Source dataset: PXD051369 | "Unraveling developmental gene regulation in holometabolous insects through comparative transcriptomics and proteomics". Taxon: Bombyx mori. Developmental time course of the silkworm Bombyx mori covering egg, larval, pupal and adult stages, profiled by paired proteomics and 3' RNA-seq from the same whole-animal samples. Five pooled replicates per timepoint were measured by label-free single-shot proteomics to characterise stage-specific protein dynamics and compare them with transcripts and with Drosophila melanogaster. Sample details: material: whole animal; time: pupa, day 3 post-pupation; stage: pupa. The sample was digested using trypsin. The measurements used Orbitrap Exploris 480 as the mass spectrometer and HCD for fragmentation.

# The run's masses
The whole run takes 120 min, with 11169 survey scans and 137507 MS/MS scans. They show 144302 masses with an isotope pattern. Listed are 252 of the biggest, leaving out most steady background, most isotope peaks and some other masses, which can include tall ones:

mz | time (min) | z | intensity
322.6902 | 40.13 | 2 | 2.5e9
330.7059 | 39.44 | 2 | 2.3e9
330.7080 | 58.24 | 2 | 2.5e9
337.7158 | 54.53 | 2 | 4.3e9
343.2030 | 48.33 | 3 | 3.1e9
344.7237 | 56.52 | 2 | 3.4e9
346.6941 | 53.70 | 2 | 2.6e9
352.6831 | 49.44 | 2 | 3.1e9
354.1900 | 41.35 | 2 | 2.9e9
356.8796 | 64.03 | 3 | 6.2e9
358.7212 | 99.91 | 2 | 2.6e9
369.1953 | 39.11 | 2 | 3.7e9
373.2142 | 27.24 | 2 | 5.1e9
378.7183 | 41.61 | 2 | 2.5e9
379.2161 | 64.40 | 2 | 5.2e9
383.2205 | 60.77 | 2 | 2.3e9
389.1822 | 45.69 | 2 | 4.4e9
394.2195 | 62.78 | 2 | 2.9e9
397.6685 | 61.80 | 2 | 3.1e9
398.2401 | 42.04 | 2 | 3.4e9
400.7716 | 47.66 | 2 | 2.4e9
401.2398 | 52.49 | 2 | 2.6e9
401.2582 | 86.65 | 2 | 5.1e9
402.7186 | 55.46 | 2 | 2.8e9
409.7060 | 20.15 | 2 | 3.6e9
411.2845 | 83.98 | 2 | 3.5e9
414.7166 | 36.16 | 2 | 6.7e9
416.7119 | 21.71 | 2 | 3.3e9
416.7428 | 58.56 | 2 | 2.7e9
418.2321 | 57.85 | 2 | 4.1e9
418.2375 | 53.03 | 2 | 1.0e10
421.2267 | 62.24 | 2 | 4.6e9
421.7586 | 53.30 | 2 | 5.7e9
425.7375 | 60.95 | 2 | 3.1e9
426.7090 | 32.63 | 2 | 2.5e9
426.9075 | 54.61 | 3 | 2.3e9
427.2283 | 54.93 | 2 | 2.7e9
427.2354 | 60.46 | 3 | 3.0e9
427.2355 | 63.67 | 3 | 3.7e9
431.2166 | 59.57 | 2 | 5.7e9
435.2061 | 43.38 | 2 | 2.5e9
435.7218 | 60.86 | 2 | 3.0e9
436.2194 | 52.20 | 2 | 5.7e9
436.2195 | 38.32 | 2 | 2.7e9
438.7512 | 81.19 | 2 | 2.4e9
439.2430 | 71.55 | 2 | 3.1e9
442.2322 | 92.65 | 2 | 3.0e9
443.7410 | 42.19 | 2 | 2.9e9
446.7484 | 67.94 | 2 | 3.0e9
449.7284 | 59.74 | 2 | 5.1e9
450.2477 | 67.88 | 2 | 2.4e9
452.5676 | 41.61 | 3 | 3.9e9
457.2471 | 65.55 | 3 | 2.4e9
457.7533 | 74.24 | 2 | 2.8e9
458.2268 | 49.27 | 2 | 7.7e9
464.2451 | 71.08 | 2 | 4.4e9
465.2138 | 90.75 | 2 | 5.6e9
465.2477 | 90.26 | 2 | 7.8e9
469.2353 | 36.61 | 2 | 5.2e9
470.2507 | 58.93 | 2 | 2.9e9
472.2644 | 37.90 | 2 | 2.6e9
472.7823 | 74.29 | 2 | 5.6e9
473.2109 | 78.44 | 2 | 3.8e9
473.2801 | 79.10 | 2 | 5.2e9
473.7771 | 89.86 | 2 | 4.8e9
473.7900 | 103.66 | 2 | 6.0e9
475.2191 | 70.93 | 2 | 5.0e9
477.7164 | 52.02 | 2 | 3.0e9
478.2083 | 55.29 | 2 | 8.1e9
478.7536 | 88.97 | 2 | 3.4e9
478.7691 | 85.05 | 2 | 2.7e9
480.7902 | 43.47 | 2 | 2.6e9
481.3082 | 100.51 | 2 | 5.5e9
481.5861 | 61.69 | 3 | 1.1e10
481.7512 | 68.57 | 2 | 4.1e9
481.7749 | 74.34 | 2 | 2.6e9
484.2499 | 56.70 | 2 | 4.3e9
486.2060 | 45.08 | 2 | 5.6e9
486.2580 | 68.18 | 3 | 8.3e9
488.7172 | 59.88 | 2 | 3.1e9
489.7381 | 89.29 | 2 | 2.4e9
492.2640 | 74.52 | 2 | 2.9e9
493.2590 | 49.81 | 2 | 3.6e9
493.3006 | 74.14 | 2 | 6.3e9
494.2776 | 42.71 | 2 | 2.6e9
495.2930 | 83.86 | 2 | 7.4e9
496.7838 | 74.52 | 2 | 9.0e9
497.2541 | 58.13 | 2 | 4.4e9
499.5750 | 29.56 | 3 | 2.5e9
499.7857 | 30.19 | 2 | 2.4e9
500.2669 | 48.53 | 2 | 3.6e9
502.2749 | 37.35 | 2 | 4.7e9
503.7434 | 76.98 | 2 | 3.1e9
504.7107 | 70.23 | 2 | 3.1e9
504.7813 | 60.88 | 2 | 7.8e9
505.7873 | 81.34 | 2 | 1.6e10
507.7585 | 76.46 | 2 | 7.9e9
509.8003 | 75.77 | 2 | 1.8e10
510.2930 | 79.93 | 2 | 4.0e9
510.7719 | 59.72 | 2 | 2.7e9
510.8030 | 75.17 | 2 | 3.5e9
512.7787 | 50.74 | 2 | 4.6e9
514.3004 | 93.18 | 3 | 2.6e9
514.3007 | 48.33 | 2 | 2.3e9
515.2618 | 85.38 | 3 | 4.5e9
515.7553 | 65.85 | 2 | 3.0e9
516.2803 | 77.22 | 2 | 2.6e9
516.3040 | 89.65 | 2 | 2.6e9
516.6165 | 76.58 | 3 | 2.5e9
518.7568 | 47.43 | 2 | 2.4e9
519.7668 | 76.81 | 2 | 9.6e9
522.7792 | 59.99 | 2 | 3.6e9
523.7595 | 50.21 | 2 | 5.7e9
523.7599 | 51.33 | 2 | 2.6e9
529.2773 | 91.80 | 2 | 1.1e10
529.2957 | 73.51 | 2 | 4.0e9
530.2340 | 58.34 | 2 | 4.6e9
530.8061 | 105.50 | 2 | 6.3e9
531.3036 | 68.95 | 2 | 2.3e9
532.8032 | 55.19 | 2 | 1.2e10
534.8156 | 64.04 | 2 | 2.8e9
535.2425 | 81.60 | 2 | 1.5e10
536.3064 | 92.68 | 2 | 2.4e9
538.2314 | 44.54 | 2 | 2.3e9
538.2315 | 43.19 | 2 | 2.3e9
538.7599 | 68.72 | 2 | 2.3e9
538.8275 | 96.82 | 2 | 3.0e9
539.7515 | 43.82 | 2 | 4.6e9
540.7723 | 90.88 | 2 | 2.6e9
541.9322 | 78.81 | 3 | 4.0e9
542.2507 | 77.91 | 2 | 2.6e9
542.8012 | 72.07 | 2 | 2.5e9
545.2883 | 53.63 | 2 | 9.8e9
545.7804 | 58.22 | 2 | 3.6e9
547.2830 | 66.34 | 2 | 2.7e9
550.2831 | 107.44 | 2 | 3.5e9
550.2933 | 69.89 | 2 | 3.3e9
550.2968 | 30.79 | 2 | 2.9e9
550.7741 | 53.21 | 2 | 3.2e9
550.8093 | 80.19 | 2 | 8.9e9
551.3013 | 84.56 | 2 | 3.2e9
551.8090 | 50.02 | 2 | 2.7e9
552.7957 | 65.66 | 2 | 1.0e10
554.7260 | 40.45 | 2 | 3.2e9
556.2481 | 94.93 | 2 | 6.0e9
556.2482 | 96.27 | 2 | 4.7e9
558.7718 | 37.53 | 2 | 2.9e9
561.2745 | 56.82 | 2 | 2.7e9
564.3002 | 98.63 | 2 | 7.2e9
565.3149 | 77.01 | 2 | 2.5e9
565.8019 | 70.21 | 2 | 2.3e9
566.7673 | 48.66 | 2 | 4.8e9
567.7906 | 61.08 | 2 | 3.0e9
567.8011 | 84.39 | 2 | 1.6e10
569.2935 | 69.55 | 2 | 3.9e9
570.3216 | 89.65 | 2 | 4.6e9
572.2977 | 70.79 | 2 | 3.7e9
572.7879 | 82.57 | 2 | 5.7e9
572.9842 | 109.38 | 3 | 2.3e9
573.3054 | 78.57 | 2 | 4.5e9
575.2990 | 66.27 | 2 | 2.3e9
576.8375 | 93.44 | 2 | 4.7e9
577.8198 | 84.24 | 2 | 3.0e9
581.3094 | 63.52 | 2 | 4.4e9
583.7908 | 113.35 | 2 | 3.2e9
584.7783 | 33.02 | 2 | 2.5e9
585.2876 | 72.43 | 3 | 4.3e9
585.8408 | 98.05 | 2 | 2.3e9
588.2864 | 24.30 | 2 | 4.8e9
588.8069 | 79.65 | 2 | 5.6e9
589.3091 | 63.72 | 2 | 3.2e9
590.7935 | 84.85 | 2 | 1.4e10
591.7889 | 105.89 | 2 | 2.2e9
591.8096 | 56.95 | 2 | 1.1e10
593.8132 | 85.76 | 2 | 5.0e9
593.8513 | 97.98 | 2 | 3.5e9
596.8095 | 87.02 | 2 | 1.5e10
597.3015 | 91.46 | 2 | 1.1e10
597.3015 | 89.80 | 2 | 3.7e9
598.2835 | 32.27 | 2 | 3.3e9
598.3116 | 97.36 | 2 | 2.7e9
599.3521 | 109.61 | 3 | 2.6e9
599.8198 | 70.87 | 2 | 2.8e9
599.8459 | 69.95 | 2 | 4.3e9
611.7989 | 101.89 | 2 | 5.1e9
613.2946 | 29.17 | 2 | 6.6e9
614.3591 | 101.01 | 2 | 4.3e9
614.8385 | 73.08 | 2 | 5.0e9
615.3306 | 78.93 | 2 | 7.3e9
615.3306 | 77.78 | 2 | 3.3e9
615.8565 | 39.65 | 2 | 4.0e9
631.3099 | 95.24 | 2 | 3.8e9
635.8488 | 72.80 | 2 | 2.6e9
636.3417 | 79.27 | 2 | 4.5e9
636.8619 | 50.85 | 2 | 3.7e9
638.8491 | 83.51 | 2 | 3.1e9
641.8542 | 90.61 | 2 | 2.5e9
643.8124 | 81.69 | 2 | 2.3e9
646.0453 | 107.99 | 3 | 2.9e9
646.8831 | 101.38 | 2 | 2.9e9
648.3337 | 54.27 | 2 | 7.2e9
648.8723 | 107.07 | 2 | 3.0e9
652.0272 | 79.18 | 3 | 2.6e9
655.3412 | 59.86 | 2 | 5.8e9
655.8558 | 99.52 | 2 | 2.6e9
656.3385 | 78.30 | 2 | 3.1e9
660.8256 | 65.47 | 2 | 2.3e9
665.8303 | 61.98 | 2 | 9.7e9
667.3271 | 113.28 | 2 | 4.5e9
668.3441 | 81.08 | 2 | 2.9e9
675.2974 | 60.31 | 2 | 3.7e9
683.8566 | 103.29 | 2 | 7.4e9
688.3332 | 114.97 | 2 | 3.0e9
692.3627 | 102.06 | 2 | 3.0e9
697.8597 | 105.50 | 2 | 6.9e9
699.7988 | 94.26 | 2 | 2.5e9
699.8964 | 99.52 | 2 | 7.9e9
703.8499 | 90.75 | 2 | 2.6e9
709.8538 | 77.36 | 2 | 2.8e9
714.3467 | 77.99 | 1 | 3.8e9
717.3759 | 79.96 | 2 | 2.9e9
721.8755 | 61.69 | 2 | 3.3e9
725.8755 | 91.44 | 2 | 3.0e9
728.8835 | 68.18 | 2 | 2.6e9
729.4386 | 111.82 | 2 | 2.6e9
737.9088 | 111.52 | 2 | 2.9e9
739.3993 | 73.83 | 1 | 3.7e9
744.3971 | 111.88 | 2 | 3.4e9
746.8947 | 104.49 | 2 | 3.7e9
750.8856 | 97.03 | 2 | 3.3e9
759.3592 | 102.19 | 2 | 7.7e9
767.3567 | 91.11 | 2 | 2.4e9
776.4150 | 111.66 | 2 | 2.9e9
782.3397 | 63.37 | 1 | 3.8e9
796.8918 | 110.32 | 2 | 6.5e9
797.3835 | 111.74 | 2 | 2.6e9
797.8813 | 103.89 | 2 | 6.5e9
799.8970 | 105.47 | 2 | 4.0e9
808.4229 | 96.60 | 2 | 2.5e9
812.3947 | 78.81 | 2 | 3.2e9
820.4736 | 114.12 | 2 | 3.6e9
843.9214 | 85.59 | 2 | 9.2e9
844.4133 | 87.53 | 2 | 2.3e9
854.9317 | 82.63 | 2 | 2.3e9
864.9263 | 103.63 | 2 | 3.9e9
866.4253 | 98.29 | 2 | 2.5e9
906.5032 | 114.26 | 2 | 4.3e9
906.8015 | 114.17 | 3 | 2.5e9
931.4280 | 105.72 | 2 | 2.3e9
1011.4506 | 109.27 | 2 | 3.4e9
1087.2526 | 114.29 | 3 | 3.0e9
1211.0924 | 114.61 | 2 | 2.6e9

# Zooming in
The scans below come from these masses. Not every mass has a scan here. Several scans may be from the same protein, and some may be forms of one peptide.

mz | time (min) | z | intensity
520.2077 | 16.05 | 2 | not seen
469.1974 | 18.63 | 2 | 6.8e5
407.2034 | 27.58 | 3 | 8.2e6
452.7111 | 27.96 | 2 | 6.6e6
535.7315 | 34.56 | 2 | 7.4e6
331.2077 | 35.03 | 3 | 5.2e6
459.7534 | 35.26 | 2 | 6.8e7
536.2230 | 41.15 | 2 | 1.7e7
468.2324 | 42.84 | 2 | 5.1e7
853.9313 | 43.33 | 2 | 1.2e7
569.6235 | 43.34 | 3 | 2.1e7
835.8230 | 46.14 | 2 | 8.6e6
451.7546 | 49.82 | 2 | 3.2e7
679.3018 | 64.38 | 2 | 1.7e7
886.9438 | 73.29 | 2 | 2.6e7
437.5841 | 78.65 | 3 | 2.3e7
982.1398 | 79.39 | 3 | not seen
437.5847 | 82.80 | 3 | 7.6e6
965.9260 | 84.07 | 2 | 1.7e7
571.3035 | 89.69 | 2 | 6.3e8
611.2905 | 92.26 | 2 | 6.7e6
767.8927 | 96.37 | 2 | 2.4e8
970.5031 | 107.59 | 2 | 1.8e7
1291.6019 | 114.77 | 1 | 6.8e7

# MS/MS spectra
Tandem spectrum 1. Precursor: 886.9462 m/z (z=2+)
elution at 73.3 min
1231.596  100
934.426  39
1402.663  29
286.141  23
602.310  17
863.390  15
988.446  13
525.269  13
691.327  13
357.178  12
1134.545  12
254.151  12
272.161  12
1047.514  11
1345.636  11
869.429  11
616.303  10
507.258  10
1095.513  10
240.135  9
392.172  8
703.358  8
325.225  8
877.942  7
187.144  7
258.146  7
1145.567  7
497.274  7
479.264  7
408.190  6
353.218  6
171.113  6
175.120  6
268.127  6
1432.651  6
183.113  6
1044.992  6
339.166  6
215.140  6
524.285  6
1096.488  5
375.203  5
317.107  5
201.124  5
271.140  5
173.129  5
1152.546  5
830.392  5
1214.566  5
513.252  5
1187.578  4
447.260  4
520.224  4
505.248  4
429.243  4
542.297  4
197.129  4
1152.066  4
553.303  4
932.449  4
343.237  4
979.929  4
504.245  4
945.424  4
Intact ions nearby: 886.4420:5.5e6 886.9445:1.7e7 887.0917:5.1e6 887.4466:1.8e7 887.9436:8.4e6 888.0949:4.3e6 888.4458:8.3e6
Interpretation: IGTVGNPSIAC(+57.02)TPIGC(+57.02)R (99%)
Protein: Dumpy (692894, A0A8R2QU45)
Annotation: 175.120 y1; 392.172 y3; 602.310 y5; 703.358 y6; 863.390 y7; 934.426 y8; 1047.514 y9; 1134.545 y10; 1231.596 y11; 616.303 y11^2; 1345.636 y12; 1402.663 y13; 171.113 b2; 272.161 b3; 542.297 b6; 1214.566 y11-17; 254.151 b3-18; 353.218 b4-18; 524.285 b6-18; 525.269 b6-17; 877.942 parent-18^2; 173.129 int(TV-28); 183.113 int(TV-18); 201.124 int(TV); 240.135 int(GTV-18); 258.146 int(GTV); 271.140 int(VGN)

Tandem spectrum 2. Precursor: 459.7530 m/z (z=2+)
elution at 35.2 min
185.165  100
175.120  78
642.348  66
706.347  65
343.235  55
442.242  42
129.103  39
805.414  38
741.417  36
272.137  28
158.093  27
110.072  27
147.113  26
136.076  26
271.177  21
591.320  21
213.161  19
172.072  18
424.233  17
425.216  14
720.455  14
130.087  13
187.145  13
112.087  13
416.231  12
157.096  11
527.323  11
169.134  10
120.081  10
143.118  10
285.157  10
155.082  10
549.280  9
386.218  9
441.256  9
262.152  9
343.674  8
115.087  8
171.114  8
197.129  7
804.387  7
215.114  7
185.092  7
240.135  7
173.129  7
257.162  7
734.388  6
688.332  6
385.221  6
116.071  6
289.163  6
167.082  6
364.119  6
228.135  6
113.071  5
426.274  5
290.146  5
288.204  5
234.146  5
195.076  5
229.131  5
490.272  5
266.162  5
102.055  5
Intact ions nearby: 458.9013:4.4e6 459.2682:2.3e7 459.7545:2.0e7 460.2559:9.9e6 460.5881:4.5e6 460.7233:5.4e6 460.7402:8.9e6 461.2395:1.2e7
Interpretation: IVDTM(+15.99)PVK (99%)
Protein: Dumpy (692894, A0A8R2QU45)
Annotation: 147.113 y1; 343.235 y3; 490.272 y4; 591.320 y5; 706.347 y6; 805.414 y7; 213.161 b2; 129.103 y1-18; 130.087 y1-17; 426.274 y4-64; 527.323 y5-64; 642.348 y6-64; 688.332 y6-18; 741.417 y7-64; 185.165 a2; 364.119 int(DTM(+15.99))

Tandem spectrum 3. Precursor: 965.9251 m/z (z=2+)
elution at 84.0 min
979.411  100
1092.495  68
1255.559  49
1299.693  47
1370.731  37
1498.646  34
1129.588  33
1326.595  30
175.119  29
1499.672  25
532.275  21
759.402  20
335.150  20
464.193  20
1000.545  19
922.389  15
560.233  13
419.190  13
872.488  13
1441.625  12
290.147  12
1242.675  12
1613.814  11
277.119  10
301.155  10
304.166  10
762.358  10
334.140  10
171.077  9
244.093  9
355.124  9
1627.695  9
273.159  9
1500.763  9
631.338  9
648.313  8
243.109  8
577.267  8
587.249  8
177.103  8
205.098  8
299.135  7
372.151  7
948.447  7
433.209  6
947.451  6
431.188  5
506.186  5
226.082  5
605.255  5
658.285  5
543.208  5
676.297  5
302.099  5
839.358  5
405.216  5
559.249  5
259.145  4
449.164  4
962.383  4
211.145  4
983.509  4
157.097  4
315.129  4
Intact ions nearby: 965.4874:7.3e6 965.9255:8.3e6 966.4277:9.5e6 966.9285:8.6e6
Interpretation: VGFEGDAYLGC(+57.02)NAIEC(+57.02)R (99%)
Protein: Dumpy (692894, A0A8R2QU45)
Annotation: 175.119 y1; 335.150 y2; 464.193 y3; 648.313 y5; 762.358 y6; 922.389 y7; 979.411 y8; 1092.495 y9; 1255.559 y10; 1326.595 y11; 1441.625 y12; 1498.646 y13; 1627.695 y14; 157.097 b2; 304.166 b3; 433.209 b4; 605.255 b6; 676.297 b7; 839.358 b8; 962.383 y8-17; 587.249 b6-18; 658.285 b7-18; 405.216 a4; 577.267 a6; 177.103 int(GF-28); 205.098 int(GF); 244.093 int(GDA); 277.119 int(FE); 302.099 int(EGD); 334.140 int(GFE); 449.164 int(FEGD)

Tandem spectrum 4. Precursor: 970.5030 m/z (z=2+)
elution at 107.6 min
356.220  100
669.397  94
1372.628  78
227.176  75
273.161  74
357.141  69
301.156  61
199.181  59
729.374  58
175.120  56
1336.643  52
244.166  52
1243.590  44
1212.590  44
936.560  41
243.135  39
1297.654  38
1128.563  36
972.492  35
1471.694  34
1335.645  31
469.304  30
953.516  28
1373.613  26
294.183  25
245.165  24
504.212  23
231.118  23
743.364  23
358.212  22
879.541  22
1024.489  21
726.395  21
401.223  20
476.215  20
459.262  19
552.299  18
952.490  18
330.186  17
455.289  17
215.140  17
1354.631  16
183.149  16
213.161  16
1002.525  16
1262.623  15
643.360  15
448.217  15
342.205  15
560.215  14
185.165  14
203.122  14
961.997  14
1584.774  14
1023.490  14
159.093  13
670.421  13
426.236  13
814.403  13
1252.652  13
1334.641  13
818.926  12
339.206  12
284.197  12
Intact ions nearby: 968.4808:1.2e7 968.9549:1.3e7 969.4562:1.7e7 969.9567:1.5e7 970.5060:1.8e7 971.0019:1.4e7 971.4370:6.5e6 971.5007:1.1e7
Interpretation: MVVAIEPIDPEIIDEEK (65%)
Protein: Uncharacterized protein (A0A8R1WM98), if the peptide is right
Annotation: 972.492 y8; 1297.654 y11; 231.118 b2; 330.186 b3; 401.223 b4; 729.374 y6-17; 203.122 a2; 961.997 parent-17^2

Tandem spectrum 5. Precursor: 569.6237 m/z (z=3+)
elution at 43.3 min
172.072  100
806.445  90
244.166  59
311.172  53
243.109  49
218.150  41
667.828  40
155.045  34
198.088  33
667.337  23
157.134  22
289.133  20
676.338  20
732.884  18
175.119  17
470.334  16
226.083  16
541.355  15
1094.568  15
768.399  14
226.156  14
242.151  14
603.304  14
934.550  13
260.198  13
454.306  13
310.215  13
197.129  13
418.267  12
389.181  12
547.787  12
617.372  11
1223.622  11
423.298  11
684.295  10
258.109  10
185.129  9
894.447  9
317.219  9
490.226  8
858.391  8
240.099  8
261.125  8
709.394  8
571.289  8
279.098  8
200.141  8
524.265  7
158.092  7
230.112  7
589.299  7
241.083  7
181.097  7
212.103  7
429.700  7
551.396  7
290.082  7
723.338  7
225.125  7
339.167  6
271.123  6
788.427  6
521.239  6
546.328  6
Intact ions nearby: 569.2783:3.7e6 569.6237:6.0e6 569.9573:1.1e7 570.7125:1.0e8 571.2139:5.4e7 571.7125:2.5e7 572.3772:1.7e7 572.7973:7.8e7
Interpretation: GNALQEC(+57.02)KPYQTVAK (99%)
Protein: Dumpy (692894, A0A8R2QU45)
Annotation: 218.150 y2; 317.219 y3; 418.267 y4; 546.328 y5; 709.394 y6; 806.445 y7; 1094.568 y9; 547.787 y9^2; 1223.622 y10; 676.338 y11^2; 732.884 y12^2; 768.399 y13^2; 172.072 b2; 243.109 b3; 200.141 y2-18; 788.427 y7-18; 603.304 y10-18^2; 667.337 y11-18^2; 667.828 y11-17^2; 155.045 b2-17; 226.083 b3-17; 339.167 b4-17; 157.134 int(AL-28); 185.129 int(AL); 212.103 int(QT-18); 226.156 int(KP); 230.112 int(QT); 240.099 int(QE-18); 242.151 int(LQ); 258.109 int(QE); 261.125 int(PY); 289.133 int(C(+57.02)K); 290.082 int(EC(+57.02)); 389.181 int(PYQ); 589.299 int(PYQTV)

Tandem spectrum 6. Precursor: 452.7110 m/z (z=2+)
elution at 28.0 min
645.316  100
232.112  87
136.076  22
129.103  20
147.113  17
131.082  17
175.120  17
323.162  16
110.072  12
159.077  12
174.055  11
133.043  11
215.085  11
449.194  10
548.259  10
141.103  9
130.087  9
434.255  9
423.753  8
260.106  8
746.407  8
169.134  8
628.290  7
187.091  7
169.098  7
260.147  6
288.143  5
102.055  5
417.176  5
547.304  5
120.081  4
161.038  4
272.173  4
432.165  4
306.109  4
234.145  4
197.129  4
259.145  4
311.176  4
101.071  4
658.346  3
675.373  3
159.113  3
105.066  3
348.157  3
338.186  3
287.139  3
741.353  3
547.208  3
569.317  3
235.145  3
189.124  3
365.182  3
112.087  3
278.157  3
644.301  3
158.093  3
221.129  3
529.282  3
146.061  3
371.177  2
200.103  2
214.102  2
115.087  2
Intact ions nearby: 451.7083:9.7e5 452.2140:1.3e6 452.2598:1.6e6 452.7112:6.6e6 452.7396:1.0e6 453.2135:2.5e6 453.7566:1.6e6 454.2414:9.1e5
Interpretation: C(+57.02)VPVNC(+57.02)R (90%)
Protein: Dumpy (692894, A0A8R2QU45)
Annotation: 175.120 y1; 449.194 y3; 548.259 y4; 645.316 y5; 323.162 y5^2; 260.106 b2; 158.093 y1-17; 432.165 y3-17; 628.290 y5-17; 133.043 a1; 232.112 a2; 169.134 int(VP-28); 197.129 int(VP); 112.087 R-17 immonium

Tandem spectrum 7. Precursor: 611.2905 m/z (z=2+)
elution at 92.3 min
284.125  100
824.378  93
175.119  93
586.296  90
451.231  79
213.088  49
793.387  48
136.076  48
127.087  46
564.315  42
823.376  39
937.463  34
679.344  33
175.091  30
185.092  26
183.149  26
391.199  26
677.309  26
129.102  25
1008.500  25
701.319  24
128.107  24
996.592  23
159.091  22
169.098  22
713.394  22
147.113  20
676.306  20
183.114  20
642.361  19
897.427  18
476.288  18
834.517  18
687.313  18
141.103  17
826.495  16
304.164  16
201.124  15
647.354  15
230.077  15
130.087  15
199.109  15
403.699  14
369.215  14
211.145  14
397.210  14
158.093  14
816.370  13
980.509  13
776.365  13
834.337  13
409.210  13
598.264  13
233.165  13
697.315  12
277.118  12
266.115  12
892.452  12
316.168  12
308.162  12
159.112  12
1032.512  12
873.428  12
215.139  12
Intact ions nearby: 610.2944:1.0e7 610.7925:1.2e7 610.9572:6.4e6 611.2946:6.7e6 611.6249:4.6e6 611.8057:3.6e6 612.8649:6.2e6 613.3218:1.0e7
Interpretation: DPAIFGEWER as its M+2 isotope (90%)
Protein: Dumpy (692894, A0A8R2QU45)
Annotation: 175.119 y1; 304.164 y2; 676.306 y5; 823.376 y6; 213.088 b2; 284.125 b3; 397.210 b4; 158.093 y1-17; 266.115 b3-18; 185.092 a2; 369.215 a4; 159.091 W immonium; 677.309 y5 isotope; 824.378 y6 isotope

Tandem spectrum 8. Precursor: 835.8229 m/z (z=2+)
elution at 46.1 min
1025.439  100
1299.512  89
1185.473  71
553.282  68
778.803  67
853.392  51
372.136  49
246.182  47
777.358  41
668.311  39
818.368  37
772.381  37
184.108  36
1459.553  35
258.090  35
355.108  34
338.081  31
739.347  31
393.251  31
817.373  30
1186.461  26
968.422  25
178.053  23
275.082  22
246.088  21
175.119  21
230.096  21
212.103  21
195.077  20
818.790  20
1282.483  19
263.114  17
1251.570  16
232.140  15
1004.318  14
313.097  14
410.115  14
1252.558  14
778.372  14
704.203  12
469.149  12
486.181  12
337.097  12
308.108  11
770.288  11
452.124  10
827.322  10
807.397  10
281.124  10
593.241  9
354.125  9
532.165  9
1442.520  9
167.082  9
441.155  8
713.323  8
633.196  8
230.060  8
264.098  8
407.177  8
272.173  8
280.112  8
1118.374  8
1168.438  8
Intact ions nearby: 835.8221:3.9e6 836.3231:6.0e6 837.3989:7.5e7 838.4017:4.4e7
Interpretation: NPC(+57.02)NC(+57.02)GDNADC(+57.02)FVK (99%)
Protein: Dumpy (692894, A0A8R2QU45)
Annotation: 246.182 y2; 393.251 y3; 553.282 y4; 668.311 y5; 739.347 y6; 853.392 y7; 968.422 y8; 1025.439 y9; 1185.473 y10; 593.241 y10^2; 1299.512 y11; 1459.553 y12; 778.803 y13^2; 212.103 b2; 372.136 b3; 486.181 b4; 1118.374 b10; 1168.438 y10-17; 1282.483 y11-17; 1442.520 y12-17; 770.288 y13-17^2; 195.077 b2-17; 354.125 b3-18; 355.108 b3-17; 469.149 b4-17; 184.108 a2; 827.322 parent-17^2; 230.096 int(PC(+57.02)-28); 258.090 int(PC(+57.02)); 275.082 int(C(+57.02)N); 280.112 int(C(+57.02)F-28); 308.108 int(C(+57.02)F); 407.177 int(C(+57.02)FV); 532.165 int(PC(+57.02)NC(+57.02))

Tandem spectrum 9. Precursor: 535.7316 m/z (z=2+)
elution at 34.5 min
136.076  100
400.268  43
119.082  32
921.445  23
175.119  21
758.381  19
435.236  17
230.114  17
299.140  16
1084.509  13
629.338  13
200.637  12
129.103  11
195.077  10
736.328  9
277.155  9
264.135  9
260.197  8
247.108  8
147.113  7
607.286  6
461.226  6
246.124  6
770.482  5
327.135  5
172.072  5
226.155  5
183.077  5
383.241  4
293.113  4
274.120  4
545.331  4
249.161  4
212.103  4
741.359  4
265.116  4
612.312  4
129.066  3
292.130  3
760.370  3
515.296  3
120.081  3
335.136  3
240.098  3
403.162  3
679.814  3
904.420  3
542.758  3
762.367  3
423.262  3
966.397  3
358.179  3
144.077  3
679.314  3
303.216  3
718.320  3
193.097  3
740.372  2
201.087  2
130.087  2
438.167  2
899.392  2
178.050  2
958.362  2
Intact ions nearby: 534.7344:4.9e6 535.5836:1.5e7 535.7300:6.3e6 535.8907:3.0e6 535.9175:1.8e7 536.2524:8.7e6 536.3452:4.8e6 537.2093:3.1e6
Interpretation: NGYEGDPYR (99%)
Protein: Dumpy (692894, A0A8R2QU45)
Annotation: 175.119 y1; 435.236 y3; 607.286 y5; 736.328 y6; 899.392 y7; 172.072 b2; 335.136 b3; 718.320 y6-18; 144.077 a2; 136.076 Y immonium
Another precursor seems to contribute: TQQYYYENDPKR, charge 3, m/z 535.58; its peaks: 230.114 b2; 303.216 y2; 400.268 y3; 515.296 y4; 629.338 y5; 758.381 y6; 921.445 y7; 1084.509 y8

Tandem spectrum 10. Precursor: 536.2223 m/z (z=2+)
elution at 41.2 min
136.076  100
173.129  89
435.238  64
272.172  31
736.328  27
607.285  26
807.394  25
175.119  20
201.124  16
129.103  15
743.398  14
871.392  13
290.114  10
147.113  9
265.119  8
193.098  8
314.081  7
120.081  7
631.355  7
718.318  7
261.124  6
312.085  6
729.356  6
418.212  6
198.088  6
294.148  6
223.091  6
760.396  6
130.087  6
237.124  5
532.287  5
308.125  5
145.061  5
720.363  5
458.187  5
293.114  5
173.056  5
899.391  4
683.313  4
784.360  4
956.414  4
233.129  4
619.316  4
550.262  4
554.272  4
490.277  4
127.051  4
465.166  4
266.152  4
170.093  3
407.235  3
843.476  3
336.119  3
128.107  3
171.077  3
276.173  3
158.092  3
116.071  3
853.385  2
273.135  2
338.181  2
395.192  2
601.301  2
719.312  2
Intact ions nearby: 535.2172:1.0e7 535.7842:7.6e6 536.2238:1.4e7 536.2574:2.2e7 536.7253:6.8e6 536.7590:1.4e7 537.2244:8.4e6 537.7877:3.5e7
Compared with scan 9, this peptide measures about 0.98 Da heavier. The peaks in common include that scan's y1, y3, y5, y6 and y7. Moved by the same mass: scan 9's b2 to 173.056, b3 to 336.119.
Interpretation: N(+0.98)GYEGDPYR (99%)
Protein: Dumpy (692894, A0A8R2QU45)
Annotation: 175.119 y1; 338.181 y2; 435.238 y3; 550.262 y4; 607.285 y5; 736.328 y6; 899.391 y7; 956.414 y8; 173.056 b2; 336.119 b3; 465.166 b4; 158.092 y1-17; 418.212 y3-17; 718.318 y6-18; 145.061 a2; 308.125 a3; 233.129 int(PY-28); 261.124 int(PY); 265.119 int(YE-28); 293.114 int(YE); 136.076 Y immonium

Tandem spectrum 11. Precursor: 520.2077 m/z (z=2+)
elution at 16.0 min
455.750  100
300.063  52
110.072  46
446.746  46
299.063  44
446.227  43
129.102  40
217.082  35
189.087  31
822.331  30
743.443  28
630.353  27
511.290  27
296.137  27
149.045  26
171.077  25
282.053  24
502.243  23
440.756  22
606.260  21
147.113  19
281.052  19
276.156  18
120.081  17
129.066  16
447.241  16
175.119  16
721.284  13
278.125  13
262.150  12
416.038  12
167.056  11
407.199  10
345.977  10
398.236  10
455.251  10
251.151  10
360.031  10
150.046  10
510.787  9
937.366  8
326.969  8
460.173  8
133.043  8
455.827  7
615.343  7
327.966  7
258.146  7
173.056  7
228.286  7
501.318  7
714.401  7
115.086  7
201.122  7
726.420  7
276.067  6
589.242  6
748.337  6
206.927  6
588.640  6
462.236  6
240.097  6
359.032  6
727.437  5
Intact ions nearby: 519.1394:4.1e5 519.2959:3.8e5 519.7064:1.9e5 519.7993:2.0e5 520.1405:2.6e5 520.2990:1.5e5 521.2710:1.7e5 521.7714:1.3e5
Interpretation: TDTDC(+57.02)PSDK as its M+1 isotope (99%)
Protein: Dumpy (692894, A0A8R2QU45)
Annotation: 147.113 y1; 446.227 y4; 606.260 y5; 721.284 y6; 822.331 y7; 937.366 y8; 217.082 b2; 129.102 y1-18; 460.173 y8-18^2; 189.087 a2; 133.043 C(cam) immonium

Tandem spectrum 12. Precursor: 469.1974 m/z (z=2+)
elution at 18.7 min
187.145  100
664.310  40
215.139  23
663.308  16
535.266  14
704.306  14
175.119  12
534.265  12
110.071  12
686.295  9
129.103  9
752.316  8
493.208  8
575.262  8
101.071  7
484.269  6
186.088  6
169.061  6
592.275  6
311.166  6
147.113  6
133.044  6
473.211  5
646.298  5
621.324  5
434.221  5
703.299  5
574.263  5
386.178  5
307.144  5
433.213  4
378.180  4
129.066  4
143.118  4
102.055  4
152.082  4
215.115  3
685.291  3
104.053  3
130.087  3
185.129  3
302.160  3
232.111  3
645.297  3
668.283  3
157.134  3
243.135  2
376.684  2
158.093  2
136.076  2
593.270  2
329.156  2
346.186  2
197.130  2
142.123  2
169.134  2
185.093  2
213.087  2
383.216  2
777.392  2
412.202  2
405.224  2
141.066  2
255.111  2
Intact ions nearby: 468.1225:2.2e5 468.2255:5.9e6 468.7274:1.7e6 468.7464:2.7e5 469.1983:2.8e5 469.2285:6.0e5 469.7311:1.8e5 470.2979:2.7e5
Interpretation: GQC(+57.02)VDAC(+57.02)K (90%)
Protein: Dumpy (692894, A0A8R2QU45)
Annotation: 147.113 y1; 307.144 y2; 378.180 y3; 493.208 y4; 592.275 y5; 752.316 y6; 186.088 b2; 129.103 y1-18; 130.087 y1-17; 574.263 y5-18; 169.061 b2-17; 158.093 a2; 101.071 Q immonium; 133.044 C(cam) immonium

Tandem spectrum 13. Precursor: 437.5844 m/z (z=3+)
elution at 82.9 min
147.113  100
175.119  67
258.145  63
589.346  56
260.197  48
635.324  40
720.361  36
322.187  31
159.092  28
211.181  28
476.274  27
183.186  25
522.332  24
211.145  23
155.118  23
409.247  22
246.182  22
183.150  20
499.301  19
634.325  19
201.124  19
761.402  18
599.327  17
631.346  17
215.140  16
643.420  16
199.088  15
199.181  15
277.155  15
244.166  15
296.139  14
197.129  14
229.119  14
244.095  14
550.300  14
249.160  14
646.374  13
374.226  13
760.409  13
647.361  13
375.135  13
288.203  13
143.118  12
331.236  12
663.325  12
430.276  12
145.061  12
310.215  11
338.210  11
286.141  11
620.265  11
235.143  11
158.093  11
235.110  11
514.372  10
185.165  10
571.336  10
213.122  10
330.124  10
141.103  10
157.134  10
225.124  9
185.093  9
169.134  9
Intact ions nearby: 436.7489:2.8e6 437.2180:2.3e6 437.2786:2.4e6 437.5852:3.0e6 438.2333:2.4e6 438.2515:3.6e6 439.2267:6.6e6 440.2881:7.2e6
Interpretation: IKDFN(+0.98)GLLYVK (90%)
Protein: Dumpy (692894, A0A8R2QU45)
Annotation: 147.113 y1; 246.182 y2; 409.247 y3; 522.332 y4; 599.327 y10^2; 338.210 y6-17^2

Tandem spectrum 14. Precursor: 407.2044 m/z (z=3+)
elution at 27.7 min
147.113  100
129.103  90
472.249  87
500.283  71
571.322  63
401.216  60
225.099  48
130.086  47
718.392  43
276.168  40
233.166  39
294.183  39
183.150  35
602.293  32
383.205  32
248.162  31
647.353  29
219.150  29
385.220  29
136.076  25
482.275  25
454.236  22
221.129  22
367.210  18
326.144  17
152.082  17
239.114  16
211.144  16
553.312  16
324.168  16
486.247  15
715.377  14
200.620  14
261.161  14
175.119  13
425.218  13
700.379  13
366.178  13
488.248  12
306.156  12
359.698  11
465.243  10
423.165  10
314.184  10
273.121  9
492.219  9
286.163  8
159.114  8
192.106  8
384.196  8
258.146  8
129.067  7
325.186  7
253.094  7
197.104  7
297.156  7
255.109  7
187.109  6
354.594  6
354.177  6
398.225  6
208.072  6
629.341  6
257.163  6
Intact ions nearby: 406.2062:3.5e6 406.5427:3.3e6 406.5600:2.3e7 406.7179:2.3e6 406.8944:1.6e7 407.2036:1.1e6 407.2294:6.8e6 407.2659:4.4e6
Interpretation: no peptide assigned
Seems to contain ions of: KGAGSVFVSHTK, charge 3, m/z 406.56; its peaks: 147.113 y1; 248.162 y2; 257.163 b3; 314.184 b4; 385.220 y3; 401.216 b5; 472.249 y4; 500.283 b6; 571.322 y5; 647.353 b7; 718.392 y6

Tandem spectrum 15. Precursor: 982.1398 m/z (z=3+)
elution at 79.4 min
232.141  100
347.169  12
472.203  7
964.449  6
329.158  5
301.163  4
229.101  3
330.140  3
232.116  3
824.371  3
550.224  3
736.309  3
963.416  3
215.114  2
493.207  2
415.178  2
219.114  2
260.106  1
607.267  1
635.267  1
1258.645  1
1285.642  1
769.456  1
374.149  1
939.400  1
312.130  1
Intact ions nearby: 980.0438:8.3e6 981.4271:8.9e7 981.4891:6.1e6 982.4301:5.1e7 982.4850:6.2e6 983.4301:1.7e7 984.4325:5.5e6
Interpretation: C(+57.02)VNPC(+57.02)TTLKPC(+57.02)ANPATC(+57.02)EVSPTLPVR as its M+2 isotope (50%); or C(+57.02)VNPC(+57.02)TTLKPC(+57.02)AN(+0.98)PATC(+57.02)EVSPTLPVR as its M+1 isotope (5%)
Protein: Dumpy (692894, A0A8R2QU45), if the peptide is right
Annotation for the leading candidate: 769.456 y7; 1258.645 y11; 260.106 b2; 374.149 b3; 232.116 a2

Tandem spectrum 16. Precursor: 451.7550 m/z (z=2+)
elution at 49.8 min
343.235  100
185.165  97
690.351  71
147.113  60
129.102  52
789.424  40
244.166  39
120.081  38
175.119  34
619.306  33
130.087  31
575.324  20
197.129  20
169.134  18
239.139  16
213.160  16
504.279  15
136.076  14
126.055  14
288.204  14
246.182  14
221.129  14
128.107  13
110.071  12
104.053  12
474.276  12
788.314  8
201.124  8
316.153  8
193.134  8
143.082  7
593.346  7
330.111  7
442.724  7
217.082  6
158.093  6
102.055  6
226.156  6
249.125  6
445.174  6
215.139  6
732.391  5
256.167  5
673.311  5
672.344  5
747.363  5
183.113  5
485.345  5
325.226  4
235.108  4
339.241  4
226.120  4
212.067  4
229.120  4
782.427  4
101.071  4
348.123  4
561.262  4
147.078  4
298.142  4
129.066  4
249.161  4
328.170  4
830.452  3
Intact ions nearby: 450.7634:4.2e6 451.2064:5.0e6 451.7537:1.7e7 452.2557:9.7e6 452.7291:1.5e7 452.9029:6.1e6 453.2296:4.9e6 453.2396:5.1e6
Compared with scan 2, the neutral mass is about 16.00 Da lighter. Recurring here: scan 2's b2, y1 and y3. Moved by the same mass: that scan's y4 to 474.276, y5 to 575.324, y6 to 690.351, y7 to 789.424.
Interpretation: IVDTMPVK (99%)
Protein: Dumpy (692894, A0A8R2QU45)
Annotation: 147.113 y1; 246.182 y2; 343.235 y3; 474.276 y4; 575.324 y5; 690.351 y6; 789.424 y7; 213.160 b2; 129.102 y1-18; 130.087 y1-17; 325.226 y3-18; 672.344 y6-18; 185.165 a2; 169.134 int(PV-28); 197.129 int(PV); 217.082 int(DT); 298.142 int(VDT-18); 316.153 int(VDT); 328.170 int(MPV); 330.111 int(DTM-18); 348.123 int(DTM); 445.174 int(DTMP); 104.053 M immonium

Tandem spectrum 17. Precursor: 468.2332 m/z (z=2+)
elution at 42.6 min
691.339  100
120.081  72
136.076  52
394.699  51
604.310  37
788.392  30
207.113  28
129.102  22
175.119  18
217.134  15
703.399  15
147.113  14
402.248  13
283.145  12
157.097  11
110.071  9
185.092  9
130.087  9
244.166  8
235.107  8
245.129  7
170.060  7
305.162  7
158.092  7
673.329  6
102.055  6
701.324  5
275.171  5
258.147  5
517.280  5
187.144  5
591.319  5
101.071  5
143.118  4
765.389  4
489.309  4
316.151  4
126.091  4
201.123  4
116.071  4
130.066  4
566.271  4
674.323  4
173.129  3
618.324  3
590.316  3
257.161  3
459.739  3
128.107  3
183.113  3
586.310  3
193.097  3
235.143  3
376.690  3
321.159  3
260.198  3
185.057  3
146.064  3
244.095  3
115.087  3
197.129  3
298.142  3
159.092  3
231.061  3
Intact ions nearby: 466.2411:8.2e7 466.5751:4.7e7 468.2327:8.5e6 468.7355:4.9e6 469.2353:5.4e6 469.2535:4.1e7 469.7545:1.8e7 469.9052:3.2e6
Interpretation: FPSSDNIR (99%)
Protein: Dumpy (692894, A0A8R2QU45)
Annotation: 175.119 y1; 402.248 y3; 604.310 y5; 691.339 y6; 788.392 y7; 394.699 y7^2; 245.129 b2; 158.092 y1-17; 673.329 y6-18; 217.134 a2; 157.097 int(PS-28); 185.092 int(PS); 120.081 F immonium

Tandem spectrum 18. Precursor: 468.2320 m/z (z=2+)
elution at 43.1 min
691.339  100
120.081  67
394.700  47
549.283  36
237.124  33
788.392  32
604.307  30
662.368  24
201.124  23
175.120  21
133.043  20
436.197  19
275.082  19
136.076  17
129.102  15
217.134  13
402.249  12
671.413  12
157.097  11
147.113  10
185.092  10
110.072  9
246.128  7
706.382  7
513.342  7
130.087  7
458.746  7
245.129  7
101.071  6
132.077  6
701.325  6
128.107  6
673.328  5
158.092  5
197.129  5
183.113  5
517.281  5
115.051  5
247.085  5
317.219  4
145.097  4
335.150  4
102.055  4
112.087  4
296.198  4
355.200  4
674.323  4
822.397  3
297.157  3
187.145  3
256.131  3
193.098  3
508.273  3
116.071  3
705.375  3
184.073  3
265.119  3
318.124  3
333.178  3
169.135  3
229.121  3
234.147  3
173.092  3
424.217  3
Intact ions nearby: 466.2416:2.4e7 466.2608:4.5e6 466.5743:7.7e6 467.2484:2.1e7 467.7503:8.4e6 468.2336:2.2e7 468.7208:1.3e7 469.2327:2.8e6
Same precursor as scan 17. The peaks in common include that scan's b2, y1, y3, y5, y6, y7 and y7^2.
Interpretation: FPSSDNIR (99%)
Protein: Dumpy (692894, A0A8R2QU45)
Annotation: 175.120 y1; 402.249 y3; 604.307 y5; 691.339 y6; 788.392 y7; 394.700 y7^2; 245.129 b2; 158.092 y1-17; 673.328 y6-18; 217.134 a2; 157.097 int(PS-28); 185.092 int(PS); 112.087 R-17 immonium; 120.081 F immonium

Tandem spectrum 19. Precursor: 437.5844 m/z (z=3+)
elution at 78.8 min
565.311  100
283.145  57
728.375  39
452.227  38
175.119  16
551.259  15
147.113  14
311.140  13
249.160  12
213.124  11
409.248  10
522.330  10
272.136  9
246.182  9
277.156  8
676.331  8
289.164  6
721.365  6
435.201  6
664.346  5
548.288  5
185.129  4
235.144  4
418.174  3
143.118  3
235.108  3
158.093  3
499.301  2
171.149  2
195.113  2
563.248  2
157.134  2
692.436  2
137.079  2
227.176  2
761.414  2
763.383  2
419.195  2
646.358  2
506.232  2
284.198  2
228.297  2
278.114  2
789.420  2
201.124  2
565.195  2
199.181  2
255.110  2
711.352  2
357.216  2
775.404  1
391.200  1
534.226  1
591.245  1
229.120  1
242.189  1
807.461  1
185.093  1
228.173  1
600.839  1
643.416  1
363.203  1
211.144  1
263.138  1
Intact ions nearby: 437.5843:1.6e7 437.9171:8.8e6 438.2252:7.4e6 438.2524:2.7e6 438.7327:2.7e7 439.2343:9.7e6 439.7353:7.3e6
The same precursor as scan 13, but 4 min earlier. The peaks in common include scan 13's y1, y2, y3 and y4.
Interpretation: IKDFN(+0.98)GLLYVK (90%)
Protein: Dumpy (692894, A0A8R2QU45)
Annotation: 147.113 y1; 246.182 y2; 409.248 y3; 522.330 y4; 692.436 y6; 807.461 y7; 242.189 b2; 357.216 b3; 676.331 b6; 789.420 b7; 228.173 y2-18

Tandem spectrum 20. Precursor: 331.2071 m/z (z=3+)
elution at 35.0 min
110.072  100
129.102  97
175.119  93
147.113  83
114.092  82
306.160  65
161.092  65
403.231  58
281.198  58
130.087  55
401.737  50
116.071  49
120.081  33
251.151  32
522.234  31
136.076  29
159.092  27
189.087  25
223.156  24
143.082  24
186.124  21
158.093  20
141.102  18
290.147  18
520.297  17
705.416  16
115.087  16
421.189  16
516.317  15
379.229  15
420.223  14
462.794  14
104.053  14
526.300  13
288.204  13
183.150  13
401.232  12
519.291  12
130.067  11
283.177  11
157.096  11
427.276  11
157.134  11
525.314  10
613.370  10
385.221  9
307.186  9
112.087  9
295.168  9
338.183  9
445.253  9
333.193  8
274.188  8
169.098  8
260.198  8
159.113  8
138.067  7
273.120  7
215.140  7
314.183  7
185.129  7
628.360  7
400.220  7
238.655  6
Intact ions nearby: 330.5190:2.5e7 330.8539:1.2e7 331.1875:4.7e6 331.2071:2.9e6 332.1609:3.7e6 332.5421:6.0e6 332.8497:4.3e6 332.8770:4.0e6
Interpretation: HLKPIIDR (99%)
Protein: Uncharacterized protein (A0A8R1WM98)
Annotation: 175.119 y1; 290.147 y2; 403.231 y3; 516.317 y4; 613.370 y5; 307.186 y5^2; 251.151 b2; 238.655 b4^2; 158.093 y1-17; 273.120 y2-17; 385.221 y3-18; 223.156 a2; 110.072 H immonium; 112.087 R-17 immonium

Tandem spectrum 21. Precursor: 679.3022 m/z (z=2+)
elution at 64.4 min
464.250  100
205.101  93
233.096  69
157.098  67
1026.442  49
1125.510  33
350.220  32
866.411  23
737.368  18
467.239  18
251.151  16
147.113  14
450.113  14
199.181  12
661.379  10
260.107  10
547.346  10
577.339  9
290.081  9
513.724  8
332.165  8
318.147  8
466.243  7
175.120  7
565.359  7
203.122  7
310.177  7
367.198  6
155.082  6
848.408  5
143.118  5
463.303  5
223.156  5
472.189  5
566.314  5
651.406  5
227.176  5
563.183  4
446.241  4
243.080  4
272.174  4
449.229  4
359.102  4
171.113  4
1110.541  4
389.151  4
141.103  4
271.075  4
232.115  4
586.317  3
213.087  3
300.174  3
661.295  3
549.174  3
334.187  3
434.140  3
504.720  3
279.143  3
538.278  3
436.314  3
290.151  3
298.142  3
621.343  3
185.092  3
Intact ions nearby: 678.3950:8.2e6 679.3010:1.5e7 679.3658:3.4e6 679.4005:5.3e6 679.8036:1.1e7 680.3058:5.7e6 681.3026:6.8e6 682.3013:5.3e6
Interpretation: TMVC(+57.02)EC(+57.02)LPGYK (99%)
Protein: Dumpy (692894, A0A8R2QU45)
Annotation: 147.113 y1; 310.177 y2; 367.198 y3; 464.250 y4; 577.339 y5; 737.368 y6; 866.411 y7; 1026.442 y8; 513.724 y8^2; 1125.510 y9; 233.096 b2; 332.165 b3; 446.241 y4-18; 848.408 y7-18; 504.720 y8-18^2; 205.101 a2; 155.082 int(PG); 260.107 int(VC(+57.02)); 290.081 int(C(+57.02)E); 318.147 int(PGY); 389.151 int(VC(+57.02)E); 450.113 int(C(+57.02)EC(+57.02))

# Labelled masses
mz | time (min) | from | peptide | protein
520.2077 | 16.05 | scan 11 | TDTDC(+57.02)PSDK as its M+1 isotope | Dumpy (A0A8R2QU45)
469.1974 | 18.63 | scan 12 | GQC(+57.02)VDAC(+57.02)K | Dumpy (A0A8R2QU45)
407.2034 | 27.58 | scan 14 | no label | -
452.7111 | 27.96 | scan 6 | C(+57.02)VPVNC(+57.02)R | Dumpy (A0A8R2QU45)
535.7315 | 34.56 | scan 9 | NGYEGDPYR | Dumpy (A0A8R2QU45)
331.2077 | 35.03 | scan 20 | HLKPIIDR | Uncharacterized protein (A0A8R1WM98)
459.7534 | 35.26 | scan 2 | IVDTM(+15.99)PVK | Dumpy (A0A8R2QU45)
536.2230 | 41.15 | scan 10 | N(+0.98)GYEGDPYR | Dumpy (A0A8R2QU45)
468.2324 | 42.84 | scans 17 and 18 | FPSSDNIR | Dumpy (A0A8R2QU45)
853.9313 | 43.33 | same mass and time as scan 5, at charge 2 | GNALQEC(+57.02)KPYQTVAK | Dumpy (A0A8R2QU45)
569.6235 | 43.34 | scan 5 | GNALQEC(+57.02)KPYQTVAK | Dumpy (A0A8R2QU45)
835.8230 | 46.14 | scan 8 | NPC(+57.02)NC(+57.02)GDNADC(+57.02)FVK | Dumpy (A0A8R2QU45)
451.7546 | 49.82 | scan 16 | IVDTMPVK | Dumpy (A0A8R2QU45)
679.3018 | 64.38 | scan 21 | TMVC(+57.02)EC(+57.02)LPGYK | Dumpy (A0A8R2QU45)
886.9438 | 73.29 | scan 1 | IGTVGNPSIAC(+57.02)TPIGC(+57.02)R | Dumpy (A0A8R2QU45)
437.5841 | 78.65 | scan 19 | IKDFN(+0.98)GLLYVK | Dumpy (A0A8R2QU45)
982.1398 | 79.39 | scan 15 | C(+57.02)VNPC(+57.02)TTLKPC(+57.02)ANPATC(+57.02)EVSPTLPVR as its M+2 isotope (uncertain) | Dumpy (A0A8R2QU45), if the peptide is right
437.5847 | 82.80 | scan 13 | IKDFN(+0.98)GLLYVK | Dumpy (A0A8R2QU45)
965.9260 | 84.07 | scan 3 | VGFEGDAYLGC(+57.02)NAIEC(+57.02)R | Dumpy (A0A8R2QU45)
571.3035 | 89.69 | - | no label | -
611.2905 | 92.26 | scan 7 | DPAIFGEWER as its M+2 isotope | Dumpy (A0A8R2QU45)
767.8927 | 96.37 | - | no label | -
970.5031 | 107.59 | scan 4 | MVVAIEPIDPEIIDEEK (uncertain) | Uncharacterized protein (A0A8R1WM98), if the peptide is right
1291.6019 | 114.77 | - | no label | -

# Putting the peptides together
- Scans 1, 2, 3, 5, 6, 7, 8, 9, 10, 11, 12, 13, 16, 17, 18, 19 and 21: 13 peptides of Dumpy (692894, A0A8R2QU45). These scans cover residues 19730-19743, 19753-19761, 19814-19830, 20068-20093, 20180-20213, 20278-20285, 20349-20359, 20522-20531, 20547-20554 and 20566-20572 of its 20696 residues. Scan 15 may belong here too.